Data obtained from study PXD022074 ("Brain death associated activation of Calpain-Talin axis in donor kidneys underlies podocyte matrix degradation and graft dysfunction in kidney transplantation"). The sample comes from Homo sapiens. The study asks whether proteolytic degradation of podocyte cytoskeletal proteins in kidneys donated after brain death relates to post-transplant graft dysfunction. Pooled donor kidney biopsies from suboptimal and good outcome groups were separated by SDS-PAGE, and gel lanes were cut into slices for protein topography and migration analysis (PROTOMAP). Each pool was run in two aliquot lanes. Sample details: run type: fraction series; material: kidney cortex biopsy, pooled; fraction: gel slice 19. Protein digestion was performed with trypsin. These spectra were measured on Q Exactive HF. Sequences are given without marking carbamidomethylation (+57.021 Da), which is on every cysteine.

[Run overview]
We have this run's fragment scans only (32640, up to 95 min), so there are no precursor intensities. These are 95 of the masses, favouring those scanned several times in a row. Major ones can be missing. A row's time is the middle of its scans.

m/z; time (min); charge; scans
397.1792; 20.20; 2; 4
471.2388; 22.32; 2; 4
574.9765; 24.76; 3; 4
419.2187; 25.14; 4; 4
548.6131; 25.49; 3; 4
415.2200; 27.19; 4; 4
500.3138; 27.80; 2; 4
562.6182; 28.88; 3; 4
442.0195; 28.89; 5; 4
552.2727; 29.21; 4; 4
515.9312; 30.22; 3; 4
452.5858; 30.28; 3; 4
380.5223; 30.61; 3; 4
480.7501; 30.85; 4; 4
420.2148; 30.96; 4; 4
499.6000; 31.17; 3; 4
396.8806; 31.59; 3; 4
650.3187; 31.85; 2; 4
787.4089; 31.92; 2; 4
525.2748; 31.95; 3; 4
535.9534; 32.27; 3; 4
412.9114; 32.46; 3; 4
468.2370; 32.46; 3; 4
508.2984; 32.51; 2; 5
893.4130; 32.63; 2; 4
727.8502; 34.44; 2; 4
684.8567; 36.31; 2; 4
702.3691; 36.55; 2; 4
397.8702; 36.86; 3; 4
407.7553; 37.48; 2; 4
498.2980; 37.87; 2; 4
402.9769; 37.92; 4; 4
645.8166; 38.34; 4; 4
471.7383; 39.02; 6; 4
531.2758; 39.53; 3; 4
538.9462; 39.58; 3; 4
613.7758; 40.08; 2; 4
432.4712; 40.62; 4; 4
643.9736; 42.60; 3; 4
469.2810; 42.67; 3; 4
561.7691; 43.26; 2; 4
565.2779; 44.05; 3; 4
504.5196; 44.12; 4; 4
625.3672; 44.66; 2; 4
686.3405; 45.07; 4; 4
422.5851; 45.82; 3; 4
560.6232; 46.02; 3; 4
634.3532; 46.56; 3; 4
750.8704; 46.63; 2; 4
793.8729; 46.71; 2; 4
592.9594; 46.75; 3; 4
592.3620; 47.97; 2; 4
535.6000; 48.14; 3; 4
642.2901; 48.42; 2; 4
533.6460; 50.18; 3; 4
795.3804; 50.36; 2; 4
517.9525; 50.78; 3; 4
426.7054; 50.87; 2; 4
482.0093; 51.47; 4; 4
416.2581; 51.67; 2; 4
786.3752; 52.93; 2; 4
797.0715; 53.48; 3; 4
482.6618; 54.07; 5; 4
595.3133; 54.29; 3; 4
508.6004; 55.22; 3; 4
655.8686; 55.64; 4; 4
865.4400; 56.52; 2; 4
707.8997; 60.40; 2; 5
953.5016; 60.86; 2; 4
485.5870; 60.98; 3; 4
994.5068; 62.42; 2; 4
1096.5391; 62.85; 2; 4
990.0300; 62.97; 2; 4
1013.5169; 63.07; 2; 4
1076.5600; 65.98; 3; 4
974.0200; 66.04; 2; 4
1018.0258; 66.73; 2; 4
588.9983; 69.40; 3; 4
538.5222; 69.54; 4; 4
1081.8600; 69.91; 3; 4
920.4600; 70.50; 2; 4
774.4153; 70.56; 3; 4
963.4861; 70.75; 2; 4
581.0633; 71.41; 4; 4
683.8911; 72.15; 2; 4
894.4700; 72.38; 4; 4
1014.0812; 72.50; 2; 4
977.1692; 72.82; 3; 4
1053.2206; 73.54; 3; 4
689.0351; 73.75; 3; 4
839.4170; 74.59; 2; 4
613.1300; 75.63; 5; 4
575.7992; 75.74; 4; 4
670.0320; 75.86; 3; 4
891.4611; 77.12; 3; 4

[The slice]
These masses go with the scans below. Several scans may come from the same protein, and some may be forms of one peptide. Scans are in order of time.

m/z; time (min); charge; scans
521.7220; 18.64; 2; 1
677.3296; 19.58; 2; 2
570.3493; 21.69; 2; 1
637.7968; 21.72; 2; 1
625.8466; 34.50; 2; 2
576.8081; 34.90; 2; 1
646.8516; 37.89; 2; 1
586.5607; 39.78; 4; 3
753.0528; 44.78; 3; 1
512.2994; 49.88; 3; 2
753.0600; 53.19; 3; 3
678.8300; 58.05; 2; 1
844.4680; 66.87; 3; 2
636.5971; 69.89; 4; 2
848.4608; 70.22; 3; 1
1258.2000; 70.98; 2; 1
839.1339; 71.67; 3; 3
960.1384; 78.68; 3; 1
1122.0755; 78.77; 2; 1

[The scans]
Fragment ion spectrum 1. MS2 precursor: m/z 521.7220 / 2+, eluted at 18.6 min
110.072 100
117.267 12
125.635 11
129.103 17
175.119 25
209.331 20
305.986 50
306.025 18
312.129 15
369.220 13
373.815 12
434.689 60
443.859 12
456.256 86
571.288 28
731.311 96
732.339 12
Peak annotations: y1 (175.119), y3 (369.220), y4 (456.256), y5 (571.288), y6 (731.311), y7(2+) (434.689), b3 (312.129), imm. H (110.072)
Match: SSHCDSPPR [0.99]
Source protein: BCL2/adenovirus E1B 19 kDa protein-interacting protein 3 (BNIP3, Q12983)

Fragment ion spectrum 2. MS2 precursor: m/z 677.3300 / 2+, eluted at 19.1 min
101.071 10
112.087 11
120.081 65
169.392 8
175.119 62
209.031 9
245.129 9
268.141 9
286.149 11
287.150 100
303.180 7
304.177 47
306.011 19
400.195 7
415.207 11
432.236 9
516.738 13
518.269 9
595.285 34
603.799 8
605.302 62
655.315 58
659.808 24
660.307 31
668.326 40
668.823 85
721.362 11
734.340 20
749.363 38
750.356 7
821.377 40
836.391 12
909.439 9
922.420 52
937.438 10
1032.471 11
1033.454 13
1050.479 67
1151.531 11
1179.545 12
Peak annotations: y1 (175.119), y2 (303.180), y4 (518.269), y5 (605.302), y6 (734.340), y7 (821.377), y8 (922.420), y9 (1050.479), y10(2+) (603.799), b2 (304.177), b3 (432.236), b6 (749.363), b7 (836.391), b8 (937.438), b10 (1179.545), y2-NH3 (286.149), y3-NH3 (400.195), y9-H2O (1032.471), y9-H2O(2+) (516.738), y10-NH3(2+) (595.285), b2-NH3 (287.150), b3-NH3 (415.207), a6 (721.362), a8 (909.439), precursor-H2O(2+) (668.326), precursor-NH3(2+) (668.823), imm. Q (101.071), imm. R-NH3 (112.087), imm. F (120.081)
Match: FRQTSESTNQR [0.99]
Source protein: Transmembrane emp24 domain-containing protein 9 (TMED9, Q9BVK6)

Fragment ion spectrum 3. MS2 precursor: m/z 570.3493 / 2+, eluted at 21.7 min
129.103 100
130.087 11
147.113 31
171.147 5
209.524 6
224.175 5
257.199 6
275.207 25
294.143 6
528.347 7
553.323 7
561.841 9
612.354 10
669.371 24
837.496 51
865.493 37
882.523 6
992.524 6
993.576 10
Peak annotations: y1 (147.113), y2 (275.207), y5 (528.347), b5 (612.354), b6 (669.371), b8 (865.493), b9 (993.576), y1-H2O (129.103), y1-NH3 (130.087), y2-H2O (257.199), a8 (837.496), precursor-NH3(2+) (561.841)
Match: QVRVEGPVKK [0.90]
Source protein: Pyridoxine-5'-phosphate oxidase (PNPO, Q9NVS9)

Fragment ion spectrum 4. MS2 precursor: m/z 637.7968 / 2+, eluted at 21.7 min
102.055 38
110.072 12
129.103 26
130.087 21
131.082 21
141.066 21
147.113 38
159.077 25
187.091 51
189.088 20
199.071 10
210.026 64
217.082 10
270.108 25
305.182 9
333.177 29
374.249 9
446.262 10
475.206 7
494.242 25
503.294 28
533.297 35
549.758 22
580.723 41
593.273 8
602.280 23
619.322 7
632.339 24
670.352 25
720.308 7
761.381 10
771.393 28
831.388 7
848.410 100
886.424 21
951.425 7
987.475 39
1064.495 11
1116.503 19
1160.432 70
Peak annotations: y1 (147.113), y3 (333.177), y4 (446.262), y5 (533.297), y6 (670.352), y7 (771.393), y8 (886.424), y9 (987.475), y9(2+) (494.242), y10 (1116.503), y11(2+) (602.280), b2 (159.077), y1-H2O (129.103), y1-NH3 (130.087), y10-H2O(2+) (549.758), y11-H2O(2+) (593.273), b2-H2O (141.066), b3-H2O (270.108), a2 (131.082), int. SE-CO (189.088), int. SE-H2O (199.071), int. SE (217.082), imm. E (102.055), imm. H (110.072)
Match: ASETDTHSIGEK [0.99]
Source protein: BCL2/adenovirus E1B 19 kDa protein-interacting protein 3 (BNIP3, Q12983)

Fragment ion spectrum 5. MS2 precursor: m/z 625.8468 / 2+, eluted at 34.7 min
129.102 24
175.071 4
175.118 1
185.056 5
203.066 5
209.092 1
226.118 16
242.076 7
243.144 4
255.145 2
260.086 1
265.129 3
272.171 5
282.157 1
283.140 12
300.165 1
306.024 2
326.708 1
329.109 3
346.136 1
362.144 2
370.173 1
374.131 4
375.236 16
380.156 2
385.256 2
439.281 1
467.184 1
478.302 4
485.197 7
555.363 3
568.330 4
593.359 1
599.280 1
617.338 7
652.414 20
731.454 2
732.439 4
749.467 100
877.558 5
Peak annotations: y1 (175.118), y2 (272.171), y3 (385.256), y5 (555.363), y6 (652.414), y6(2+) (326.708), y7 (749.467), y7(2+) (375.236), y8 (877.558), y8(2+) (439.281), y11(2+) (568.330), b2 (203.066), b3 (260.086), b4 (374.131), b6 (599.280), y2-NH3 (255.145), y7-NH3 (732.439), b2-H2O (185.056), b3-H2O (242.076), b5-NH3 (485.197), a2 (175.071), a4 (346.136), precursor-NH3(2+) (617.338), int. NK (243.144), int. GNK (300.165), int. PPGLL (478.302)
Match: DSGNKPPGLLPR [0.99]
Source protein: Glutathione S-transferase kappa 1 (GSTK1, Q9Y2Q3)

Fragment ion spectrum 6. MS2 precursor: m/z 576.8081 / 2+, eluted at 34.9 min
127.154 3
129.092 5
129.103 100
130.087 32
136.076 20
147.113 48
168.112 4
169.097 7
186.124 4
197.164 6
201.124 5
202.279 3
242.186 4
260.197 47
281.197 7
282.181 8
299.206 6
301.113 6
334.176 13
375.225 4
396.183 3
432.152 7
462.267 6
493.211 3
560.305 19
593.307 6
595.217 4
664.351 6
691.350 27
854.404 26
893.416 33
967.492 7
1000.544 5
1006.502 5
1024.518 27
Peak annotations: y1 (147.113), y2 (260.197), y3 (375.225), y5 (560.305), y6 (691.350), y7 (854.404), y8 (967.492), y9 (1024.518), b2 (186.124), b3 (299.206), b4 (462.267), b5 (593.307), b6 (664.351), b8 (893.416), b9 (1006.502), y1-H2O (129.103), y1-NH3 (130.087), y2-H2O (242.186), b2-H2O (168.112), b2-NH3 (169.097), b3-H2O (281.197), b3-NH3 (282.181), int. AND (301.113), int. GLY (334.176), int. MAND (432.152), imm. Y (136.076)
Match: KGLYMANDLK [0.99]
Source protein: Glutathione S-transferase kappa 1 (GSTK1, Q9Y2Q3)

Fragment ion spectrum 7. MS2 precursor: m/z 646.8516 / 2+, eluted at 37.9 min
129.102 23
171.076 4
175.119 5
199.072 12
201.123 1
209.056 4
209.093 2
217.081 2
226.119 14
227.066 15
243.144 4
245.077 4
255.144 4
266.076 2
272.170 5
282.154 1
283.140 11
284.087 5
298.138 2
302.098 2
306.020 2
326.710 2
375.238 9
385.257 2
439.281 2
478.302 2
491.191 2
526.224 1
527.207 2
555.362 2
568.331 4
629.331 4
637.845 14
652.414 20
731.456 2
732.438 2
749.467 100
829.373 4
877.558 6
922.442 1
Compared with scan 5, the neutral mass is about 42.01 Da heavier. Shared peaks include that scan's y5, y6, y6(2+), y7, y7(2+), y8, y8(2+) and y11(2+). Moved by the same mass: scan 5's b2 to 245.077, b3 to 302.098.
Peak annotations: y1 (175.119), y2 (272.170), y3 (385.257), y5 (555.362), y6 (652.414), y6(2+) (326.710), y7 (749.467), y7(2+) (375.238), y8 (877.558), y8(2+) (439.281), y11(2+) (568.331), b2 (245.077), b3 (302.098), y2-NH3 (255.144), y7-NH3 (732.438), b2-H2O (227.066), b3-H2O (284.087), b5-H2O (526.224), b5-NH3 (527.207), a2 (217.081), precursor-H2O(2+) (637.845), int. NK (243.144), int. PPGLL (478.302)
Match: [+42.0106]-DSGNKPPGLLPR [0.90]
Source protein: Glutathione S-transferase kappa 1 (GSTK1, Q9Y2Q3)

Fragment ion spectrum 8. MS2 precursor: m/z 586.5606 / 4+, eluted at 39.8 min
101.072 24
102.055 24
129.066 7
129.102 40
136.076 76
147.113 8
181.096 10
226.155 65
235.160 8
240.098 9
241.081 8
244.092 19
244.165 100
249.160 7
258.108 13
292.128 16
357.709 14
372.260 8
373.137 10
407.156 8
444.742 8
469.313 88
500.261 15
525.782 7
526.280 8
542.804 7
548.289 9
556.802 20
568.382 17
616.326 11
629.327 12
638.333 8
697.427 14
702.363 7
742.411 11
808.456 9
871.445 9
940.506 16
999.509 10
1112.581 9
Peak annotations: y1 (147.113), y2 (244.165), y3 (372.260), y4 (469.313), y4(2+) (235.160), y5 (568.382), y6 (697.427), y8 (940.506), y10(2+) (616.326), b2(2+) (129.102), b5 (629.327), b6 (742.411), b7 (871.445), b8 (999.509), b8(2+) (500.261), b9(2+) (556.802), b10(2+) (638.333), b11(2+) (702.363), y2-H2O (226.155), y7-NH3 (808.456), y9-H2O(2+) (525.782), y9-NH3(2+) (526.280), b9-NH3(2+) (548.289), int. EQ-H2O (240.098), int. NE (244.092), int. EQ (258.108), int. YQ (292.128), int. NEE (373.137), int. YQD (407.156), imm. Q (101.072), imm. E (102.055), imm. Y (136.076)
Match: KKNEELEQLYQDQEVPKPK [0.99]
Source protein: Pyridoxine-5'-phosphate oxidase (PNPO, Q9NVS9)

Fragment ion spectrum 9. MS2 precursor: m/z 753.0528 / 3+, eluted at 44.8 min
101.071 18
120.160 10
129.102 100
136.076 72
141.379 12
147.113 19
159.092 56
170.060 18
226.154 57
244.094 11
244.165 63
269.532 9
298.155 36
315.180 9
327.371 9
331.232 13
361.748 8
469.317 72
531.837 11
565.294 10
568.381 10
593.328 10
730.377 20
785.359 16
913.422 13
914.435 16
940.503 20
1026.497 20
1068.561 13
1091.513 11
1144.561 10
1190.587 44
Peak annotations: none
Match: none found

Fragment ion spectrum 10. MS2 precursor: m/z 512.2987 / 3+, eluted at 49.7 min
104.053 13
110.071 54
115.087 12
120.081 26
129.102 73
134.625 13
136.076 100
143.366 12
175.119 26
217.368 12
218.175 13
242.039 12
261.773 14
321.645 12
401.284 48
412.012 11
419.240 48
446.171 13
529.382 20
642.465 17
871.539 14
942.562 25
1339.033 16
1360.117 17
Against scan 6, the neutral mass is about 382.27 Da heavier. Moved by the same mass: scan 6's y1 to 529.382 (y4 here), y2 to 642.465 (y5 here), y5 to 942.562 (y8 here).
Peak annotations: y1 (175.119), y3 (401.284), y4 (529.382), y5 (642.465), y7 (871.539), y8 (942.562), imm. M (104.053), imm. Y (136.076)
Match: KGLYMANDLKLLR [0.99]
Source protein: Glutathione S-transferase kappa 1 (GSTK1, Q9Y2Q3)

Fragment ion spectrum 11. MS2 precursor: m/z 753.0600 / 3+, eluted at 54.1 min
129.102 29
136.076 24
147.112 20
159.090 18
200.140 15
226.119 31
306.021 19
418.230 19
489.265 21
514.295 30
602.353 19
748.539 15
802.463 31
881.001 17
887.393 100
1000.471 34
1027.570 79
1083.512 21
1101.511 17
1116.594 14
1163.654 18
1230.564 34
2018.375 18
Peak annotations: y1 (147.112), y4 (418.230), y5 (489.265), y6 (602.353), y8 (802.463), y10 (1027.570), y10(2+) (514.295), b7 (887.393), b8 (1000.471), b9 (1101.511), b10 (1230.564), y1-H2O (129.102), b9-H2O (1083.512), int. PQ (226.119), imm. W (159.090)
Match: VWSRNEDITEPQSILAAAEK [0.90]
Source protein: Glutathione S-transferase kappa 1 (GSTK1, Q9Y2Q3)

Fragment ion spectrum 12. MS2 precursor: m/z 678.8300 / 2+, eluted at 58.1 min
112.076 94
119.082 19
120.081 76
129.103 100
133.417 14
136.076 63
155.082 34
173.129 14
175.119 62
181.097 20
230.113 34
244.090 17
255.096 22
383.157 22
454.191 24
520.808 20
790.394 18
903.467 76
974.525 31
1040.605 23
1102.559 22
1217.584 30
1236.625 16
Peak annotations: y1 (175.119), y6 (790.394), y7 (903.467), y8 (974.525), y9 (1102.559), y10 (1217.584), b2 (255.096), b3 (383.157), b4 (454.191), a1 (112.076), int. DQ (244.090)
Match: [+42.0106]-PDQALQQMLDR [0.99]
Source protein: E3 ubiquitin-protein ligase MARCHF5 (MARCHF5, Q9NX47)

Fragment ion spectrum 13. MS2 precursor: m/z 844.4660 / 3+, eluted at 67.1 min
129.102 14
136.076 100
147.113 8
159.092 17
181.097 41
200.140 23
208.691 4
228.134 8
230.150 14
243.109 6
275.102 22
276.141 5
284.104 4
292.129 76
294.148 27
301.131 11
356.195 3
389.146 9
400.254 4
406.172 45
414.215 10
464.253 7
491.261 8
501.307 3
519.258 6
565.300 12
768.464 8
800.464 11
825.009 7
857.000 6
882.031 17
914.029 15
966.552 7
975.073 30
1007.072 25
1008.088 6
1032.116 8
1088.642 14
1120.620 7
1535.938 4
Peak annotations: y1 (147.113), y2 (294.148), y4 (464.253), y5 (565.300), y14(2+) (800.464), y15(2+) (857.000), y16(2+) (914.029), y17(2+) (1007.072), b2 (292.129), b3 (406.172), b4 (519.258), y1-H2O (129.102), y2-CH4SO (230.150), y4-CH4SO (400.254), y14-CH4SO(2+) (768.464), y15-CH4SO(2+) (825.009), y16-CH4SO(2+) (882.031), y17-CH4SO(2+) (975.073), b2-NH3 (275.102), b3-NH3 (389.146), a4 (491.261), int. NI-CO (200.140), int. NI (228.134), int. QN (243.109), int. WN (301.131), int. QNI (356.195), int. NIW (414.215), imm. Y (136.076), imm. W (159.092)
Match: YQNIWNINLQLRPSLITGIM[+15.9949]K [0.99]
Source protein: Glutathione S-transferase kappa 1 (GSTK1, Q9Y2Q3)

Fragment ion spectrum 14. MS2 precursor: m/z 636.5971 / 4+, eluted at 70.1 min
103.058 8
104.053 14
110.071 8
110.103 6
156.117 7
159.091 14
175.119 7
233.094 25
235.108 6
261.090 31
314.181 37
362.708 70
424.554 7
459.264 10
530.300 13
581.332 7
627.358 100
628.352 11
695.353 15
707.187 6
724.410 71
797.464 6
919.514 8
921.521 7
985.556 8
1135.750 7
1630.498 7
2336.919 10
Peak annotations: y1 (175.119), y4 (459.264), y5 (530.300), y6 (627.358), y6(2+) (314.181), y7 (724.410), y7(2+) (362.708), b2 (261.090), b6 (695.353), b8 (921.521), a2 (233.094), imm. M (104.053), imm. H (110.071), imm. W (159.091)
Match: MELLAHLLGEKWMGPIPPAVNAR [0.90]
Source protein: Glutathione S-transferase kappa 1 (GSTK1, Q9Y2Q3)

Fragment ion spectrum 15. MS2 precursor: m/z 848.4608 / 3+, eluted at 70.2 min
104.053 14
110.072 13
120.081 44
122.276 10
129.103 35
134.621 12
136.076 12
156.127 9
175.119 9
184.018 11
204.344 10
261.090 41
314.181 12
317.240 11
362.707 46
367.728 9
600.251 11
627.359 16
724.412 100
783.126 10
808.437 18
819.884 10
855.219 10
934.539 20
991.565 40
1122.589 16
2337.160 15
Same neutral mass as scan 14, in a different charge state and at about the same time. Recurring here: that scan's b2, y1, y6, y6(2+), y7 and y7(2+).
Peak annotations: y1 (175.119), y6 (627.359), y6(2+) (314.181), y7 (724.412), y7(2+) (362.707), y9 (934.539), y10 (991.565), y11 (1122.589), b2 (261.090), b7 (808.437), imm. M (104.053), imm. H (110.072)
Match: MELLAHLLGEKWMGPIPPAVNAR [0.90]
Source protein: Glutathione S-transferase kappa 1 (GSTK1, Q9Y2Q3)

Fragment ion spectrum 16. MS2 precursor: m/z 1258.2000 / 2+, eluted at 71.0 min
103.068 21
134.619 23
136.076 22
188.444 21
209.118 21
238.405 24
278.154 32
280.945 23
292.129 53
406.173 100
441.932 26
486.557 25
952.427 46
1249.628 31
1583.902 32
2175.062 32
Relative to scan 13, this peptide measures about 15.99 Da lighter. Recurring here: that scan's b2 and b3. Shifted by that mass: scan 13's y2 to 278.154.
Peak annotations: y2 (278.154), y14 (1583.902), b2 (292.129), b3 (406.173), imm. Y (136.076)
Match: YQNIWNINLQLRPSLITGIMK [0.60]; alternatively other [0.40]
Source protein: Glutathione S-transferase kappa 1 (GSTK1, Q9Y2Q3), if the peptide is right

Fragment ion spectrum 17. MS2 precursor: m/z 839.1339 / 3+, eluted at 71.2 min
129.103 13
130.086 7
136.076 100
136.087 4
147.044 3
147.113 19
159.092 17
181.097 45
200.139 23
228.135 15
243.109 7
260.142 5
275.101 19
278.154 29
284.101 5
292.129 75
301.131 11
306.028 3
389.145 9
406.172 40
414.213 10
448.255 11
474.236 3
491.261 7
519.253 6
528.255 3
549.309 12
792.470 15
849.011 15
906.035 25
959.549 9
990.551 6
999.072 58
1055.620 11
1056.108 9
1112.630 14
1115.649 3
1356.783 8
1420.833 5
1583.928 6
Relative to scan 13, this peptide measures about 16.00 Da lighter. Shared peaks include that scan's b2, b3, b4 and y1. Shifted by that mass, divided by the ion's charge: that scan's y2 to 278.154, y4 to 448.255, y5 to 549.309, y14(2+) to 792.470, y15(2+) to 849.011.
Peak annotations: y1 (147.113), y2 (278.154), y4 (448.255), y5 (549.309), y9 (959.549), y10 (1115.649), y12 (1356.783), y14 (1583.928), y14(2+) (792.470), y15(2+) (849.011), y16(2+) (906.035), y17(2+) (999.072), y18(2+) (1055.620), y19(2+) (1112.630), b2 (292.129), b3 (406.172), b4 (519.253), y1-H2O (129.103), y1-NH3 (130.086), y2-H2O (260.142), y17-NH3(2+) (990.551), b2-NH3 (275.101), b3-NH3 (389.145), a4 (491.261), int. NI-CO (200.139), int. NI (228.135), int. QN (243.109), int. WN (301.131), int. NIW (414.213), int. NIWN (528.255), imm. Y (136.076), imm. W (159.092)
Match: YQNIWNINLQLRPSLITGIMK [0.99]
Source protein: Glutathione S-transferase kappa 1 (GSTK1, Q9Y2Q3)

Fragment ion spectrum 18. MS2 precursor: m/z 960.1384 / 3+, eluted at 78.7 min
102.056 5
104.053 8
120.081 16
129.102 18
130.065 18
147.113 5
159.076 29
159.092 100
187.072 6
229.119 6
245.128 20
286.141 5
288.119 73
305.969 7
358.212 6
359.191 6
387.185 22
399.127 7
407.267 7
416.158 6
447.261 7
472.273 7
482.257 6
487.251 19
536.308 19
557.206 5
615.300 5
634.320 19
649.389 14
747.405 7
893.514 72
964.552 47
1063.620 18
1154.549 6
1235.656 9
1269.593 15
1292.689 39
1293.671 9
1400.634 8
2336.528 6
Peak annotations: y1 (147.113), y3 (407.267), y4 (536.308), y5 (649.389), y7 (893.514), y7(2+) (447.261), y8 (964.552), y9 (1063.620), y11 (1235.656), y12 (1292.689), b2 (159.076), b3 (288.119), b4 (387.185), b6 (615.300), b11 (1269.593), b12 (1400.634), y1-H2O (129.102), b5-H2O (482.257), a4 (359.191), int. GE (187.072), int. EV (229.119), int. PF (245.128), int. GEV (286.141), int. PFI (358.212), int. WGGD (416.158), int. YFDM (557.206), int. PFIEF (634.320), int. PFIEFL (747.405), imm. E (102.056), imm. M (104.053), imm. F (120.081), imm. W (159.092)
Match: TGEVLDTKYFDMWGGDVAPFIEFLK [0.99]
Source protein: Protein FAM3C (FAM3C, Q92520)

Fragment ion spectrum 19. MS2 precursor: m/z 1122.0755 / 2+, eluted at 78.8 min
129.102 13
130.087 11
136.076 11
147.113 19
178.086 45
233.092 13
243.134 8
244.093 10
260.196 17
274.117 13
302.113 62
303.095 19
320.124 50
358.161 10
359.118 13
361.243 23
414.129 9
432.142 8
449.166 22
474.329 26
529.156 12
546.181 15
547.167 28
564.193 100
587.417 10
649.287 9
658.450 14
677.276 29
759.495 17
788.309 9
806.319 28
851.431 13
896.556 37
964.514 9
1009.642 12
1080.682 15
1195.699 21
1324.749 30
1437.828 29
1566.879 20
Peak annotations: y1 (147.113), y2 (260.196), y3 (361.243), y4 (474.329), y5 (587.417), y6 (658.450), y7 (759.495), y8 (896.556), y9 (1009.642), y10 (1080.682), y11 (1195.699), y12 (1324.749), y13 (1437.828), y14 (1566.879), b2 (320.124), b3 (449.166), b4 (564.193), b5 (677.276), b6 (806.319), y1-H2O (129.102), y1-NH3 (130.087), b2-H2O (302.113), b2-NH3 (303.095), b3-NH3 (432.142), b4-H2O (546.181), b4-NH3 (547.167), b6-H2O (788.309), a1 (178.086), a5 (649.287), int. LE (243.134), int. NE (244.093), int. EDL (358.161), int. NED (359.118), imm. Y (136.076)
Match: [+42.0106]-YNEDLELEDAIHTAILTLK [0.65]; alternatively other [0.35]
Source protein: Proteasome subunit alpha type-2 (PSMA2, P25787), if the peptide is right

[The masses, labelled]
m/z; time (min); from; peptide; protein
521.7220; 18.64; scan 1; SSHCDSPPR; BNIP3
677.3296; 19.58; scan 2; FRQTSESTNQR; TMED9
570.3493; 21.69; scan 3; QVRVEGPVKK; PNPO
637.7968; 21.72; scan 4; ASETDTHSIGEK; BNIP3
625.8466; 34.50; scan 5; DSGNKPPGLLPR; GSTK1
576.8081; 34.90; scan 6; KGLYMANDLK; GSTK1
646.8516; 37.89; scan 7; [+42.0106]-DSGNKPPGLLPR; GSTK1
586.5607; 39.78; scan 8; KKNEELEQLYQDQEVPKPK; PNPO
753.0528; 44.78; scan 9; unknown; -
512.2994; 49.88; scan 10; KGLYMANDLKLLR; GSTK1
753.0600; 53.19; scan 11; VWSRNEDITEPQSILAAAEK; GSTK1
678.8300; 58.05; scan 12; [+42.0106]-PDQALQQMLDR; MARCHF5
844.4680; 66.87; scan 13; YQNIWNINLQLRPSLITGIM[+15.9949]K; GSTK1
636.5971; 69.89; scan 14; MELLAHLLGEKWMGPIPPAVNAR; GSTK1
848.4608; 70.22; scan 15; MELLAHLLGEKWMGPIPPAVNAR; GSTK1
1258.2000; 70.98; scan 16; YQNIWNINLQLRPSLITGIMK (uncertain); GSTK1, if the peptide is right
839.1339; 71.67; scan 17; YQNIWNINLQLRPSLITGIMK; GSTK1
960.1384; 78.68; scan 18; TGEVLDTKYFDMWGGDVAPFIEFLK; FAM3C
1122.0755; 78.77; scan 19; [+42.0106]-YNEDLELEDAIHTAILTLK (uncertain); PSMA2, if the peptide is right

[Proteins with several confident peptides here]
- Scans 1 and 4: 2 peptides of BCL2/adenovirus E1B 19 kDa protein-interacting protein 3 (BNIP3, Q12983). These scans cover residues 61-69 and 79-90 of its 194 residues.
- Scans 3 and 8: 2 peptides of Pyridoxine-5'-phosphate oxidase (PNPO, Q9NVS9). These scans cover residues 139-148 and 186-204 of its 261 residues.
- Scans 5, 6, 7, 10, 11, 13, 14, 15 and 17: 6 peptides of Glutathione S-transferase kappa 1 (GSTK1, Q9Y2Q3). These scans cover residues 29-74, 125-144 and 203-225 of its 226 residues. Scan 16 may belong here too.